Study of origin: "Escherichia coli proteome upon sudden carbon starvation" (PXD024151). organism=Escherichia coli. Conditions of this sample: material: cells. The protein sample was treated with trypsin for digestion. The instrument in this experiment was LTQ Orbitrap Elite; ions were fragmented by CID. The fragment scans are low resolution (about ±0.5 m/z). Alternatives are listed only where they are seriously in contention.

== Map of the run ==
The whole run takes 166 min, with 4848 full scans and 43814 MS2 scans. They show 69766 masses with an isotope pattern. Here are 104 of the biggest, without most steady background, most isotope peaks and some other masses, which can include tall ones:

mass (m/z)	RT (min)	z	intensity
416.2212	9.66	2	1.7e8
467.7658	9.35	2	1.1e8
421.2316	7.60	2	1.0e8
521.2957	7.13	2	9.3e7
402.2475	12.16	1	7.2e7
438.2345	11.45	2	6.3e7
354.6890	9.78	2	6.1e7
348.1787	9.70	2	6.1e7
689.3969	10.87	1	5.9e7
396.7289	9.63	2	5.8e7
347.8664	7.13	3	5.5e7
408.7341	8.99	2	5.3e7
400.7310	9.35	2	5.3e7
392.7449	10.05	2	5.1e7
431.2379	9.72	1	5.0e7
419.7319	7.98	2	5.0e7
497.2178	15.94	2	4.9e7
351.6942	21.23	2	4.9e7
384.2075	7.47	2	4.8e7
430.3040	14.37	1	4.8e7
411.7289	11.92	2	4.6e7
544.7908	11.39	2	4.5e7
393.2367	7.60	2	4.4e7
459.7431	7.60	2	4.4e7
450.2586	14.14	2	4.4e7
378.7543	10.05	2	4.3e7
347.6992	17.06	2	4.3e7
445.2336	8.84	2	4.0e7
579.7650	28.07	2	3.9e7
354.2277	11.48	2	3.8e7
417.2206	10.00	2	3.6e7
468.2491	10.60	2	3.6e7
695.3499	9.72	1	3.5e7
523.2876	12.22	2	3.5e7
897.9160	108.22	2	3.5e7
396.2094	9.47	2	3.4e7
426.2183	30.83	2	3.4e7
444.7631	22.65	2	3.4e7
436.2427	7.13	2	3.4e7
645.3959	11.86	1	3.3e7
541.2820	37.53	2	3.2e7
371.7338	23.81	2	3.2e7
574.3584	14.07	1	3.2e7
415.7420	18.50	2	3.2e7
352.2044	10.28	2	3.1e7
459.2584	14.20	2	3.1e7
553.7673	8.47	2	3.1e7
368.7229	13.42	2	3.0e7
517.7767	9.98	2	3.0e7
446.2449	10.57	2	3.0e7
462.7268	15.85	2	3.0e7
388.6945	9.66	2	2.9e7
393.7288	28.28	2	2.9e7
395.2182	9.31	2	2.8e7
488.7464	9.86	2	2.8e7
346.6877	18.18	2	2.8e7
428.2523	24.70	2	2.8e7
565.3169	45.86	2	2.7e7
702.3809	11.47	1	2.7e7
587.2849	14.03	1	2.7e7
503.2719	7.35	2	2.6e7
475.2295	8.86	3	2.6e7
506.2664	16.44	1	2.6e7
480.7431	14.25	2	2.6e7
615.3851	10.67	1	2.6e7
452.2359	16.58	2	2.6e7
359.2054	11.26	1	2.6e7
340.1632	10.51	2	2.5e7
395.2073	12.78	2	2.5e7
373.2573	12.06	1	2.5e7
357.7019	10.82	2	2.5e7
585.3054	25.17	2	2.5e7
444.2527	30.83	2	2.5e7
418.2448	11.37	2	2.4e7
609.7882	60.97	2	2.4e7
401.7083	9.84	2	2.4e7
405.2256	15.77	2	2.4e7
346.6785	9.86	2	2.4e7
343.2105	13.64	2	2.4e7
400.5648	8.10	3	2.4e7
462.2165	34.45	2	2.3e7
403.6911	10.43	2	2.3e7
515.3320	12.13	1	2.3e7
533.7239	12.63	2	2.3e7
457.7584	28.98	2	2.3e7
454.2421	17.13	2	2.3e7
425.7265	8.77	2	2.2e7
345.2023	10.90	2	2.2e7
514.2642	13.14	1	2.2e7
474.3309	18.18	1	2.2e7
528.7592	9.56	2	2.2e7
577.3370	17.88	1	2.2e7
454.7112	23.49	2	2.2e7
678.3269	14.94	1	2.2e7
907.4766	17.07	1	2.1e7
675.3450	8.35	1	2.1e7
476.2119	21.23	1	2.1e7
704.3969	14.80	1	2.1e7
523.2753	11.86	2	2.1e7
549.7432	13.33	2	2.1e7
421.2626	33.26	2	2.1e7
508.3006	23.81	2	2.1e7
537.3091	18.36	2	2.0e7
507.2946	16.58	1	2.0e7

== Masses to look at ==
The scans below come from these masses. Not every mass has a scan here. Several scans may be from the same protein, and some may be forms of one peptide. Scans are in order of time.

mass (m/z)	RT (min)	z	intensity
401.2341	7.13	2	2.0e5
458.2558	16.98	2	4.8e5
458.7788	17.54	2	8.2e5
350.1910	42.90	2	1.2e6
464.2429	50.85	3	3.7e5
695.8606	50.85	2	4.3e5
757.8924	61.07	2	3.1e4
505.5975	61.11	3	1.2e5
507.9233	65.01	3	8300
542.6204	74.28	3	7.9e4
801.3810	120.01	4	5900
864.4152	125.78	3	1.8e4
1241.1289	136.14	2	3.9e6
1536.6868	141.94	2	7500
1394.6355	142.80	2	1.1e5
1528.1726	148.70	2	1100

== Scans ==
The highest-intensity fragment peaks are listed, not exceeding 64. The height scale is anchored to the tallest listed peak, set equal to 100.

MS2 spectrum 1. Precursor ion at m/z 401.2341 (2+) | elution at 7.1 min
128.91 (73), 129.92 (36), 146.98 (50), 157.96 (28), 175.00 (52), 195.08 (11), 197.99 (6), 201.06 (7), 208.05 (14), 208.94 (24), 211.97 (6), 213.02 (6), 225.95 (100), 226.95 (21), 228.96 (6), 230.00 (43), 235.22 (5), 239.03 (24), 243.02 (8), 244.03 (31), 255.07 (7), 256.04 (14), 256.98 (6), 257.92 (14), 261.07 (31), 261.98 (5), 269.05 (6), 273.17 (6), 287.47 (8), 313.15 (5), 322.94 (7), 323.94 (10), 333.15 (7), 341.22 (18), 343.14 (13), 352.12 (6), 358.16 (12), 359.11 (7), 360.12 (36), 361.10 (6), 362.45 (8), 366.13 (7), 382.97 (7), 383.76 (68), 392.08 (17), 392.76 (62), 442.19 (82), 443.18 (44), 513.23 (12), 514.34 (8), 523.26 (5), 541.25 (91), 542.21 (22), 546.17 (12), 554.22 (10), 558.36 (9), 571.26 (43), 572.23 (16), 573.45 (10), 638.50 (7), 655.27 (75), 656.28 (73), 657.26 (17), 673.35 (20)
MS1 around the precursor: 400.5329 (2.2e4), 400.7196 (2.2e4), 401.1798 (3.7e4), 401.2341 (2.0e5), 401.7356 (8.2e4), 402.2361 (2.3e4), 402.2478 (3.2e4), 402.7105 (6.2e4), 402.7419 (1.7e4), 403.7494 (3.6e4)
Plausible peptides:
1. VRGEVNK	99%
From: Isoleucine--tRNA ligase (ileS, P00956)
Assigned peaks: b5 = 541.25 | b4 = 442.19 | b6 = 655.27 | y1 = 146.98 | y3 = 360.12 | y2 = 261.07 | b2-NH3 = 239.03 | b5 isotope = 542.21 | p-H2O(2+) = 392.08 | b2 = 256.04 | y3-NH3 = 343.14 | y5 = 546.17 | a5 = 513.23 | y2-H2O = 243.02 | y3 isotope = 361.10 | b5-H2O = 523.26 | b3 = 313.15

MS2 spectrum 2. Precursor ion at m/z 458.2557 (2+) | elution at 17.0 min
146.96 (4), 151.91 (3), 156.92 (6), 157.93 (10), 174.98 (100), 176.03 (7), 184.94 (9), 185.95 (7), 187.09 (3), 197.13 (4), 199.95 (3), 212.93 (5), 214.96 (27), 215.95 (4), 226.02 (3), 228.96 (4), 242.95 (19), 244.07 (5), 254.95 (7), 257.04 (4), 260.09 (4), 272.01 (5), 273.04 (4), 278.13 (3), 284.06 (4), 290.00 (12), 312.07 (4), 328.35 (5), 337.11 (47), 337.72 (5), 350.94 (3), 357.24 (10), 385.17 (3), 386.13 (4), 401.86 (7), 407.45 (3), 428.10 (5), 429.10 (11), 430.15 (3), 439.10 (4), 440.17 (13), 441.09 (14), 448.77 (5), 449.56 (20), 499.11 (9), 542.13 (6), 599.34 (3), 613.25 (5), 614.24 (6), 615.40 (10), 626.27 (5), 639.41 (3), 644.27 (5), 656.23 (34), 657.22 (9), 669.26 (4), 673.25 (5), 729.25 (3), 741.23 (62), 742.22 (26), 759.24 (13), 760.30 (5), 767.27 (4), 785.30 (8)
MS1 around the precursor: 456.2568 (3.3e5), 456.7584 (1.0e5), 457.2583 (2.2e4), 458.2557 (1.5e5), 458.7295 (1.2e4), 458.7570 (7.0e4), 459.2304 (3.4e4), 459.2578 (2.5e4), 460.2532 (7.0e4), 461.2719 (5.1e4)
Plausible peptides:
1. LENLRDR	98%
From: Dual-action ribosomal maturation protein DarP (darP, P0A8X1)
Assigned peaks: y1 = 174.98 | b6 = 741.23 | y5(2+) = 337.11 | y5-NH3 = 656.23 | a2 = 214.96 | b6 isotope = 742.22 | b2 = 242.95 | y2 = 290.00 | y3-NH3 = 429.10 | b3 = 357.24 | y1-NH3 = 157.93 | y5-NH3 isotope = 657.22 | y6-NH3 = 785.30 | y3-H2O = 428.10 | b5 = 626.27 | y5 = 673.25 | y2-H2O = 272.01 | y3-NH3 isotope = 430.15

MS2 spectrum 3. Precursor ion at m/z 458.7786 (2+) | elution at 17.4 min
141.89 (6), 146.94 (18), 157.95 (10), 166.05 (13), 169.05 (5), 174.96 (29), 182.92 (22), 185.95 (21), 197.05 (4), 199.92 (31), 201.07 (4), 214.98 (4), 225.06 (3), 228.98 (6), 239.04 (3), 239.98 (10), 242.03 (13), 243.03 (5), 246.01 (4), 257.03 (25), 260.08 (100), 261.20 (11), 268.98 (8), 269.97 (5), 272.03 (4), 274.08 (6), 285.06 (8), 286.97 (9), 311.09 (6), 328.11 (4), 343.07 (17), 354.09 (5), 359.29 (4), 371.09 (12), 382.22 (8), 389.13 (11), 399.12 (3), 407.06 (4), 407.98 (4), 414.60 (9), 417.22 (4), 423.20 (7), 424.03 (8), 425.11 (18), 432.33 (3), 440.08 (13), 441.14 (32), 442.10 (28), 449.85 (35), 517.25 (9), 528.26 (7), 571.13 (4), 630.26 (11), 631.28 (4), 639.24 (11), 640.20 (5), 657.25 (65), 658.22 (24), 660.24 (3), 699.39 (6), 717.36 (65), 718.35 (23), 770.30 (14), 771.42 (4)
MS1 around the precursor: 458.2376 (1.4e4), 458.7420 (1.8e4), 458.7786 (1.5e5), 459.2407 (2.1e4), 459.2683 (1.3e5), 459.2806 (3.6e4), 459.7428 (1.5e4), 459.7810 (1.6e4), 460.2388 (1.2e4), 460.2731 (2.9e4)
Plausible peptides:
1. AQSLKEIK	99%
From: Isoleucine--tRNA ligase (ileS, P00956)
Assigned peaks: y2 = 260.08 | y6 = 717.36 | b6 = 657.25 | p-H2O(2+) = 449.85 | b2 = 199.92 | b6 isotope = 658.22 | y6 isotope = 718.35 | b2-NH3 = 182.92 | y1 = 146.94 | b7 = 770.30 | y2-H2O = 242.03 | y3-H2O = 371.09 | y3 = 389.13 | b6-H2O = 639.24 | y5 = 630.26 | y4 = 517.25 | b3 = 286.97 | b3-H2O = 268.98 | y7(2+) = 423.20 | b5 = 528.26 | y6-H2O = 699.39 | b7 isotope = 771.42 | y5 isotope = 631.28

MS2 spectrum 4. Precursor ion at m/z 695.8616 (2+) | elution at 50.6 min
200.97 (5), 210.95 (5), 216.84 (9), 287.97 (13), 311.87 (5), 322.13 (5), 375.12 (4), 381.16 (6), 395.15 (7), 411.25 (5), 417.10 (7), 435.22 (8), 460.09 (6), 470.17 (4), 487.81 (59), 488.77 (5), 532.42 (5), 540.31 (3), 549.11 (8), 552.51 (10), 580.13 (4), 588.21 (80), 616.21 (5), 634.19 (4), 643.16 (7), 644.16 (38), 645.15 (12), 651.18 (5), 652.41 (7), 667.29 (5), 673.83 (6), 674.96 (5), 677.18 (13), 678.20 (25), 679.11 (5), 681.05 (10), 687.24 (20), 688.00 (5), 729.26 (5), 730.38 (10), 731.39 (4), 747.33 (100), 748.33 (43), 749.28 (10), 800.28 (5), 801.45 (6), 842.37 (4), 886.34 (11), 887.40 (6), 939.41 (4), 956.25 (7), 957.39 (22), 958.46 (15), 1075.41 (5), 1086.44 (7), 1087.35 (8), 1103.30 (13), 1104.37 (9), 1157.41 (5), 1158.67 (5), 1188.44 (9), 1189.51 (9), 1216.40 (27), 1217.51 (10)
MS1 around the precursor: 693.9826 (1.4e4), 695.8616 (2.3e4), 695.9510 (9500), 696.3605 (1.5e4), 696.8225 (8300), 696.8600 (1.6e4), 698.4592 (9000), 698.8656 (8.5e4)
Plausible peptides:
1. SEAEARPTNFIR	99%
From: Glutamine--tRNA ligase (glnS, P00962)
Assigned peaks: y6 = 747.33 | y10(2+) = 588.21 | y8(2+) or b5 = 487.81 | y6 isotope = 748.33 | b6 = 644.16 | b11 = 1216.40 | y8-NH3 = 957.39 | y8-NH3 isotope = 958.46 | b10 or y9 = 1103.30 | b3 or y2 = 287.97 | b6 isotope = 645.15 | y7-NH3 = 886.34 | y9(2+) or b10(2+) = 552.51 | b11 isotope = 1217.51 | a11 = 1188.44 | b2 = 216.84 | y4 = 549.11 | y3 = 435.22 | b9 = 956.25 | y7-NH3 isotope = 887.40 | a5 = 460.09 | y6-H2O = 729.26 | a6 = 616.21 | a10 = 1075.41 | y10-NH3 = 1157.41 | b8 = 842.37

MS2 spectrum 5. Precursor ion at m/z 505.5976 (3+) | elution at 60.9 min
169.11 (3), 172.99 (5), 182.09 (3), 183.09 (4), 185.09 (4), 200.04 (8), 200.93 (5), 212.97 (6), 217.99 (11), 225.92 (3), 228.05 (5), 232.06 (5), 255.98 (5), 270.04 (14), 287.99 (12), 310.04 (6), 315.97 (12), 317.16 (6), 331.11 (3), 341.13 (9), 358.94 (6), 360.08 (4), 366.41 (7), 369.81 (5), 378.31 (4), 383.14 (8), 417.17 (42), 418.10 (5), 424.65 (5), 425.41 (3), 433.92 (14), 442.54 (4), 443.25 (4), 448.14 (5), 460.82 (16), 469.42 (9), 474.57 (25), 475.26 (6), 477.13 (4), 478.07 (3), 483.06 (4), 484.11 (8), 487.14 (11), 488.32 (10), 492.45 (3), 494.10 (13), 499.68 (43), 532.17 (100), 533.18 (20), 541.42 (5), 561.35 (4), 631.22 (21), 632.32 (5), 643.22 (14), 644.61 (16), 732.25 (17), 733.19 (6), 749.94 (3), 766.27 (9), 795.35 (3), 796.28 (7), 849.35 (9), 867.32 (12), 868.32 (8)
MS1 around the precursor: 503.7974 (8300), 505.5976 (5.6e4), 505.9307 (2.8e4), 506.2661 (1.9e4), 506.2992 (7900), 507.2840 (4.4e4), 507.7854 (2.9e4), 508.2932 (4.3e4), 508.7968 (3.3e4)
Plausible peptides:
1. QVLTHGFTVDGQGR	99%
From: Isoleucine--tRNA ligase (ileS, P00956)
Assigned peaks: y5 = 532.17 | p-H2O(3+) = 499.68 | y4 = 417.17 | y6 = 631.22 | y5 isotope = 533.18 | y7 = 732.25 | y12(2+) = 644.61 | b8-NH3 = 867.32 | b3 = 341.13 | b7-NH3 = 766.27 | b7-H2O(2+) = 383.14 | a2 = 200.04 | b8-NH3 isotope = 868.32 | y7 isotope = 733.19 | y6 isotope = 632.32 | b2 = 228.05 | y2 = 232.06 | y4 isotope = 418.10

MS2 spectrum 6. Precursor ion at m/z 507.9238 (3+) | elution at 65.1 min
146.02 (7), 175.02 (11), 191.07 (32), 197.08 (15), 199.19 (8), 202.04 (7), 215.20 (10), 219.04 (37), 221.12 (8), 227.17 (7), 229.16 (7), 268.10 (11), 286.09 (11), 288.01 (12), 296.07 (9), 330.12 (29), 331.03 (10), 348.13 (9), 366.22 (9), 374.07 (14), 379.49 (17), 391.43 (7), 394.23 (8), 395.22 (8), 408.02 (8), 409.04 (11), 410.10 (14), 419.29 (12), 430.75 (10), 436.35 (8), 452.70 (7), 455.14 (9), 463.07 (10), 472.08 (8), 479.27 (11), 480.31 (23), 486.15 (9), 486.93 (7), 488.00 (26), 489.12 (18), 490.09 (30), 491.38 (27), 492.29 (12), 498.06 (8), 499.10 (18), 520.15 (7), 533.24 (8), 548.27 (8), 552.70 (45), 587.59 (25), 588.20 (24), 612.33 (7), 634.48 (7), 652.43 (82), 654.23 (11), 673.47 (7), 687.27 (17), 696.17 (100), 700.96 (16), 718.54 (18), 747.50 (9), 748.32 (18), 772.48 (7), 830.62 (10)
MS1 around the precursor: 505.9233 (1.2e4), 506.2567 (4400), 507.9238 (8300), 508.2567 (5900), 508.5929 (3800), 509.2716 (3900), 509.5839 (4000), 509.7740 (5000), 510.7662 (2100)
Plausible peptides:
1. MSEAEARPTNFIR	99%
From: Glutamine--tRNA ligase (glnS, P00962)
Assigned peaks: y12(2+) = 696.17 | y11(2+) = 652.43 | y9(2+) = 552.70 | b2 = 219.04 | a2 = 191.07 | b3-H2O = 330.12 | y8(2+) = 488.00 | y6(2+) = 374.07 | y2 = 288.01 | b4 = 419.29 | y1 = 175.02 | y6 = 747.50 | b3 = 348.13 | b5 = 548.27 | a5 = 520.15

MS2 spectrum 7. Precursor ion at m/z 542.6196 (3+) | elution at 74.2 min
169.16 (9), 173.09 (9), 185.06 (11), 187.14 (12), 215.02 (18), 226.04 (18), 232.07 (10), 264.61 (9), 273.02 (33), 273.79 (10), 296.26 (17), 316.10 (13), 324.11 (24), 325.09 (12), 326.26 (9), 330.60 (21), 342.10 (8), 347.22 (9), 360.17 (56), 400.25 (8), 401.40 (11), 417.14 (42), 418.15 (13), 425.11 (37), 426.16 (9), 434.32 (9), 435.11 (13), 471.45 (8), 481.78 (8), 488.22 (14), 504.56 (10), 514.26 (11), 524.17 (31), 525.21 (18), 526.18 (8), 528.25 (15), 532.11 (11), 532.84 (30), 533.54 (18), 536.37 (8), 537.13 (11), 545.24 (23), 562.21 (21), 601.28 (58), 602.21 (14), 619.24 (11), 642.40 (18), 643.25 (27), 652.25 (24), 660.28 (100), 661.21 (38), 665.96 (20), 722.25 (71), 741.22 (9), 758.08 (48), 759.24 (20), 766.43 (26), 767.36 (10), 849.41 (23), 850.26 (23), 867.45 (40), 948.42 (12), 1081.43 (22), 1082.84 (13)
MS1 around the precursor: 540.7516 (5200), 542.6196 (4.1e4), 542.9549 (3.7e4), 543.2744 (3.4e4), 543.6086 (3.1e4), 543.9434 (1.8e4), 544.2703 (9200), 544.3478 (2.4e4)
Plausible peptides:
1. (-17.03)-QVLTHGFTVDGQGRK	99%
From: Isoleucine--tRNA ligase (ileS, P00956)
Assigned peaks: y6 = 660.28 | y11(2+) = 601.28 | y3 = 360.17 | y14(2+) = 758.08 | b8 = 867.45 | y6 isotope = 661.21 | b4 = 425.11 | y5(2+) = 273.02 | b7 = 766.43 | b3 = 324.11 | y12(2+) = 652.25 | y5 = 545.24 | b10 = 1081.43 | b5 = 562.21 | y6(2+) or y9-H2O(3+) = 330.60 | y5-NH3 = 528.25 | y4 = 488.22 | y12(3+) = 435.11 | b9-H2O = 948.42 | b6 = 619.24 | y11(3+) = 401.40 | b7 isotope = 767.36 | b4 isotope = 426.16 | b8(2+) = 434.32 | y3-H2O = 342.10

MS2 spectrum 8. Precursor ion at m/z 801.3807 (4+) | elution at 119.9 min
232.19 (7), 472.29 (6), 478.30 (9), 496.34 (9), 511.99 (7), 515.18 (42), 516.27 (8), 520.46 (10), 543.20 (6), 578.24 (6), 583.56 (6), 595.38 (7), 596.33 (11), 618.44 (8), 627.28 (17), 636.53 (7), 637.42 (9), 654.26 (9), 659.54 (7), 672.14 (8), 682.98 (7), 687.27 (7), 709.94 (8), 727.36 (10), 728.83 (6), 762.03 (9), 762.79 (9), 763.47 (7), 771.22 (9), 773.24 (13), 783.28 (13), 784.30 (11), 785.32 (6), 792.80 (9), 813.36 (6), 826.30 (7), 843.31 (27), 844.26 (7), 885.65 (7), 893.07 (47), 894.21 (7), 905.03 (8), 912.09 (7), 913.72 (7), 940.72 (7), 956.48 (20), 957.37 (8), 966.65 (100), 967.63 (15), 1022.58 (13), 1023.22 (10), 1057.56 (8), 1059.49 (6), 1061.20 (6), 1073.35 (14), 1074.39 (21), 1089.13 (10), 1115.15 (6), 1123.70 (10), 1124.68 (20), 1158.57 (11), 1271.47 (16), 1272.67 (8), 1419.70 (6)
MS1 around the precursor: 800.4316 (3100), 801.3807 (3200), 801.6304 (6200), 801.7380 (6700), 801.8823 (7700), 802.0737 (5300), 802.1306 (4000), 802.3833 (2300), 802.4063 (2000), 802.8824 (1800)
Plausible peptides:
1. VEKDAEGNITTIFC(+57.02)TYDADTLSKDPADGR	99%
From: Glutamine--tRNA ligase (glnS, P00962)
Assigned peaks: y17(2+) = 966.65 | y16(2+) = 893.07 | y5 = 515.18 | b8 = 843.31 | b9 = 956.48 | b12 = 1271.47 | y19(2+) = 1073.35 | b11 = 1158.57 | y18(2+) = 1023.22 | b6-H2O = 654.26 | y5 isotope = 516.27 | b6 = 672.14 | b9 isotope = 957.37 | b10 = 1057.56 | b8 isotope = 844.26 | b12(2+) = 636.53 | b8-NH3 = 826.30 | y2 = 232.19 | b5 = 543.20 | y10 = 1059.49 | b26-H2O(2+) = 1419.70 | b4 = 472.29

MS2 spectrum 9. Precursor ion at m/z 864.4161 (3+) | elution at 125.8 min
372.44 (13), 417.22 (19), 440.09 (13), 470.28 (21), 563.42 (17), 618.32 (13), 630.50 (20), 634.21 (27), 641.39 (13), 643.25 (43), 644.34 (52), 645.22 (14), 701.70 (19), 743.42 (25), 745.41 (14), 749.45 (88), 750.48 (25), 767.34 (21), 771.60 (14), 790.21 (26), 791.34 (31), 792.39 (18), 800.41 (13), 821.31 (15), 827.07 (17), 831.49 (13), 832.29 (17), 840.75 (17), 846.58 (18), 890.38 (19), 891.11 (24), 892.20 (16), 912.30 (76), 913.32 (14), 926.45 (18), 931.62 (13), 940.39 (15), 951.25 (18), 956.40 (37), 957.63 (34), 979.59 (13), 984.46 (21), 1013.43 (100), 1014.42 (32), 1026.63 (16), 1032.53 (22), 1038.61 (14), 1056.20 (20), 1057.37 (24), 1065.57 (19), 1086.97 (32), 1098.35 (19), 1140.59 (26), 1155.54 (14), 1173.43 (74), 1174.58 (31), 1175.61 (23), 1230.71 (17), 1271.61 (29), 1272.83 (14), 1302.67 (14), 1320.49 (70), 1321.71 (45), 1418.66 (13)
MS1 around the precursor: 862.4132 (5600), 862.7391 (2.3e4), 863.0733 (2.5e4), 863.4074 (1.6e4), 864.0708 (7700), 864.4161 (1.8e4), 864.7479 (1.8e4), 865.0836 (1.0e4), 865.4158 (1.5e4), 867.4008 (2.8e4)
Against scan 8, the neutral mass is about 611.27 Da lighter. The peaks in common include that scan's b9, b10 and b12.
Plausible peptides:
1. VEKDAEGNITTIFC(+57.02)TYDADTLSK	90%
From: Glutamine--tRNA ligase (glnS, P00962)
Assigned peaks: y9 = 1013.43 | y7 = 749.45 | y8 = 912.30 | y10 = 1173.43 | y11 = 1320.49 | b9 = 956.40 | y9 isotope = 1014.42 | y10 isotope = 1174.58 | b12 = 1271.61 | y6 = 634.21 | y7 isotope = 750.48 | b10 = 1057.37 | y8 isotope = 913.32 | b17(2+) = 979.59 | b15-H2O(2+) or y22(3+) = 831.49 | b13 = 1418.66

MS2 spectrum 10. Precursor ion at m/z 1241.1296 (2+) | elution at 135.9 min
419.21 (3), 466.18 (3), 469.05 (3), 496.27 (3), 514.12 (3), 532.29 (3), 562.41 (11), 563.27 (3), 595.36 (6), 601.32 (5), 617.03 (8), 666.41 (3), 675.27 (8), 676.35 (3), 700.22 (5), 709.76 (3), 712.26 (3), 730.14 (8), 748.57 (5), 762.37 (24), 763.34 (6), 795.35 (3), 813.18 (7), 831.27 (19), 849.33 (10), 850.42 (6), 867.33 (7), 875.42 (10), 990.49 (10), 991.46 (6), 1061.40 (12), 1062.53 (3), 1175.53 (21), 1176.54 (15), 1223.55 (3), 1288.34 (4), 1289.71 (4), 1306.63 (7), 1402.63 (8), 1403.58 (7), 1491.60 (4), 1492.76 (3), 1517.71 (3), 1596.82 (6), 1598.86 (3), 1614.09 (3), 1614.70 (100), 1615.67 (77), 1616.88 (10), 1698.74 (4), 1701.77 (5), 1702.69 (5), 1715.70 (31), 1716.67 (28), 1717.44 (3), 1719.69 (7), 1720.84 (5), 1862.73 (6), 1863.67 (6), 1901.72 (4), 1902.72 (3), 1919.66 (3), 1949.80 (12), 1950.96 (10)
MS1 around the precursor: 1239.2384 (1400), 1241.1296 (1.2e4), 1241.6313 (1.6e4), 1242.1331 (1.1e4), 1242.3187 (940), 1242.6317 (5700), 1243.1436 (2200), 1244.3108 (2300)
Plausible peptides: unidentified

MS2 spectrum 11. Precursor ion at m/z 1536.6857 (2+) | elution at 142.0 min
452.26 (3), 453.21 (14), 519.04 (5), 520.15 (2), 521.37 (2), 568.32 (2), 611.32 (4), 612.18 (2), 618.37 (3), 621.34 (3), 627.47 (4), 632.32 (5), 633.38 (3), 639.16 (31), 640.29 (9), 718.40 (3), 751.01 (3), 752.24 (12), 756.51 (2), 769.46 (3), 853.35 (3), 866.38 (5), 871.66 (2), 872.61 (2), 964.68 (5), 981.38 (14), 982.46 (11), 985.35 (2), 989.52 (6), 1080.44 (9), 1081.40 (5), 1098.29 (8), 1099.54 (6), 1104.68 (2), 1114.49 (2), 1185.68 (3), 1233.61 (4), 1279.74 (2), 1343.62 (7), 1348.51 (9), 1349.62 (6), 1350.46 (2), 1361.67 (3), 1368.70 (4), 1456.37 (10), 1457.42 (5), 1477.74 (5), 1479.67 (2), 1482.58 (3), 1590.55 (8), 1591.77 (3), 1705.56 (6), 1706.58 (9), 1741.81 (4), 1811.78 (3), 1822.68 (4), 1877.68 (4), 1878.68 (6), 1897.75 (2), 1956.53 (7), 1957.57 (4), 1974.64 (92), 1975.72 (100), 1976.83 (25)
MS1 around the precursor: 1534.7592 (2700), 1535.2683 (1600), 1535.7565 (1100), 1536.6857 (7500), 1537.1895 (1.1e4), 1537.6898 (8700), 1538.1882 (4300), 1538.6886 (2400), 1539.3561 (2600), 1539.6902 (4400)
Plausible peptides:
1. QPEDWLDDVPGDDIEDEDDEIIWVSK	90%
From: Dual-action ribosomal maturation protein DarP (darP, P0A8X1)
Assigned peaks: y17 isotope = 1975.72 | y17 = 1974.64 | b5-NH3 = 639.16 | b4-NH3 = 453.21 | b8-H2O = 981.38 | b6-NH3 = 752.24 | b9-H2O = 1080.44 | b15-H2O = 1706.58 | y11 = 1348.51 | b5-NH3 isotope = 640.29 | y13 = 1590.55 | b9 = 1098.29 | y14 = 1705.56 | y8 = 989.52 | y16 isotope = 1878.68 | y12 = 1477.74 | y5 = 632.32 | y4 = 519.04 | b7-H2O = 866.38 | b16-NH3 = 1822.68 | y16 = 1877.68 | y10 = 1233.61 | y14(2+) = 853.35 | b13 = 1482.58 | y5 isotope = 633.38 | y4 isotope = 520.15

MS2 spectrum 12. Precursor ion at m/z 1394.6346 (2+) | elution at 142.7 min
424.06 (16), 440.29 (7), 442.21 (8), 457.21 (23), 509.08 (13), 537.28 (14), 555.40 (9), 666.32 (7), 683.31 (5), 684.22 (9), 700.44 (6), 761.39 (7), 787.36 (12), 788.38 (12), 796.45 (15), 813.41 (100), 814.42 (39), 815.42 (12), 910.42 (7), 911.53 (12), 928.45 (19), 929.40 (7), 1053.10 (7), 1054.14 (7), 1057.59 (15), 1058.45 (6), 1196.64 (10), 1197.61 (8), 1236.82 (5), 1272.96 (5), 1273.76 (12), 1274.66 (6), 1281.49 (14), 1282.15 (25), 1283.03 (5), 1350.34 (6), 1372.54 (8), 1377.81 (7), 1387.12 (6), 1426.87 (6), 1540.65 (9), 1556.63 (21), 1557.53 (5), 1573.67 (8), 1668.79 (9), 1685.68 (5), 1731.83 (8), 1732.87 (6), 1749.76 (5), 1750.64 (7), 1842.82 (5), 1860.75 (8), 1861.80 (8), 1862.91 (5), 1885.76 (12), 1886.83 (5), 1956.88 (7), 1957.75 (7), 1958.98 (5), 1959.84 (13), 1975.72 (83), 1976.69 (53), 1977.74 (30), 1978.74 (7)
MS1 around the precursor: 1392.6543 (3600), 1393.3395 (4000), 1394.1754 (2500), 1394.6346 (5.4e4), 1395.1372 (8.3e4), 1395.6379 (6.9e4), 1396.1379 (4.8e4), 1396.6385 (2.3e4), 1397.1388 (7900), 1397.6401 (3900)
Plausible peptides:
1. (-17.03)-QDNTIEMASLESC(+57.02)IREDLNENAPR	90%
From: Glutamine--tRNA ligase (glnS, P00962)
Assigned peaks: y7 = 813.41 | b17 = 1975.72 | b17 isotope = 1976.69 | y7 isotope = 814.42 | y4 = 457.21 | y13-NH3 = 1556.63 | y8 = 928.45 | b4-H2O = 424.06 | y9 = 1057.59 | y7-NH3 = 796.45 | y22(2+) = 1281.49 | b5-H2O = 537.28 | a7 or y13(2+) = 787.36 | y8-NH3 = 911.53 | y16-NH3 = 1885.76 | y10-NH3 = 1196.64 | b5 = 555.40 | b6 = 684.22 | b15 = 1731.83 | b4 = 442.21 | y13 = 1573.67 | b16 = 1860.75 | b16 isotope = 1861.80 | y18(2+) = 1053.10 | b6-H2O = 666.32 | y17-NH3 = 1956.88 | y4-NH3 = 440.29 | y8-H2O = 910.42 | y8 isotope = 929.40 | y6 = 700.44 | b15 isotope = 1732.87 | y14-NH3 = 1685.68 | b16-H2O = 1842.82 | y6-NH3 = 683.31 | y16-NH3 isotope = 1886.83

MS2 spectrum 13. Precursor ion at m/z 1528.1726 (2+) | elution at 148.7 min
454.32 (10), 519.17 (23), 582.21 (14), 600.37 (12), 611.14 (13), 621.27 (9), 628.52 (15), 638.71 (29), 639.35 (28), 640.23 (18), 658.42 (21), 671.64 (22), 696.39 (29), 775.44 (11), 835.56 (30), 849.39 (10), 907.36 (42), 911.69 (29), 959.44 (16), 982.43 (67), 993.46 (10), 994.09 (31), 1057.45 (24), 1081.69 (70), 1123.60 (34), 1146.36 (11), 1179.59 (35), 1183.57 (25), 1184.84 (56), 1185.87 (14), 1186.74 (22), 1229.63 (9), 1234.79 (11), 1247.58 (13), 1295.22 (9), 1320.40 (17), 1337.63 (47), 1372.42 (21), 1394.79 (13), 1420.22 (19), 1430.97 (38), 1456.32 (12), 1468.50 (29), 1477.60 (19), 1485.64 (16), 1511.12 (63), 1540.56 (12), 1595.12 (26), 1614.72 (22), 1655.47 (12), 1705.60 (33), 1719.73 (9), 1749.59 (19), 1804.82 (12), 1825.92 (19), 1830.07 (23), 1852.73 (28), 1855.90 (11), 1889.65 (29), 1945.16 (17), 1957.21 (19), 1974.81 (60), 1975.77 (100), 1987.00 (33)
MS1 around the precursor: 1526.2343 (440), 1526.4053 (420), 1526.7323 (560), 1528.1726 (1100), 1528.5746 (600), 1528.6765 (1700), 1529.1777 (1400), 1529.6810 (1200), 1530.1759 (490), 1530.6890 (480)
Relative to scan 11, the neutral mass is about 17.03 Da lighter. The peaks in common include that scan's y4, y12, y14 and y17. Shifted by that mass: scan 11's b9 to 1081.69.
Plausible peptides:
1. (-17.03)-QPEDWLDDVPGDDIEDEDDEIIWVSK	60%
From: Dual-action ribosomal maturation protein DarP (darP, P0A8X1), if the peptide is right
Assigned peaks: b9 = 1081.69 | b8 = 982.43 | y17 = 1974.81 | y14 = 1705.60 | b5 = 639.35 | y4 = 519.17 | y12 = 1477.60 | a5 = 611.14 | b16-H2O = 1804.82 | b7-H2O = 849.39 | b5-H2O = 621.27

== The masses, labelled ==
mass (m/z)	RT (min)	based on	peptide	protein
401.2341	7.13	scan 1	VRGEVNK	ileS
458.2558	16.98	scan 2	LENLRDR	darP
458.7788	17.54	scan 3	AQSLKEIK	ileS
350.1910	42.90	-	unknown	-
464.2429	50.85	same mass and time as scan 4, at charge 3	SEAEARPTNFIR	glnS
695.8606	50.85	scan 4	SEAEARPTNFIR	glnS
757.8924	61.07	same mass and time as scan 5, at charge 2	QVLTHGFTVDGQGR	ileS
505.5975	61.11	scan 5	QVLTHGFTVDGQGR	ileS
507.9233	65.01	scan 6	MSEAEARPTNFIR	glnS
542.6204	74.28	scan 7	(-17.03)-QVLTHGFTVDGQGRK	ileS
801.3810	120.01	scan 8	VEKDAEGNITTIFC(+57.02)TYDADTLSKDPADGR	glnS
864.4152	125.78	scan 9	VEKDAEGNITTIFC(+57.02)TYDADTLSK	glnS
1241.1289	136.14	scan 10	unknown	-
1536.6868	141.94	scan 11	QPEDWLDDVPGDDIEDEDDEIIWVSK	darP
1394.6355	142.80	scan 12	(-17.03)-QDNTIEMASLESC(+57.02)IREDLNENAPR	glnS
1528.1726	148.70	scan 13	(-17.03)-QPEDWLDDVPGDDIEDEDDEIIWVSK (uncertain)	darP, if the peptide is right

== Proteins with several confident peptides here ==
- Scans 1, 3, 5 and 7: 4 peptides of Isoleucine--tRNA ligase (ileS, P00956). These scans cover residues 432-439, 588-602 and 815-821 of its 938 residues.
- Scans 2 and 11: 2 peptides of Dual-action ribosomal maturation protein DarP (darP, P0A8X1). These scans cover residues 4-29 and 118-124 of its 183 residues. Scan 13 may belong here too.
- Scans 4, 6, 8, 9 and 12: 5 peptides of Glutamine--tRNA ligase (glnS, P00962). These scans cover residues 1-13, 319-342 and 423-451 of its 554 residues.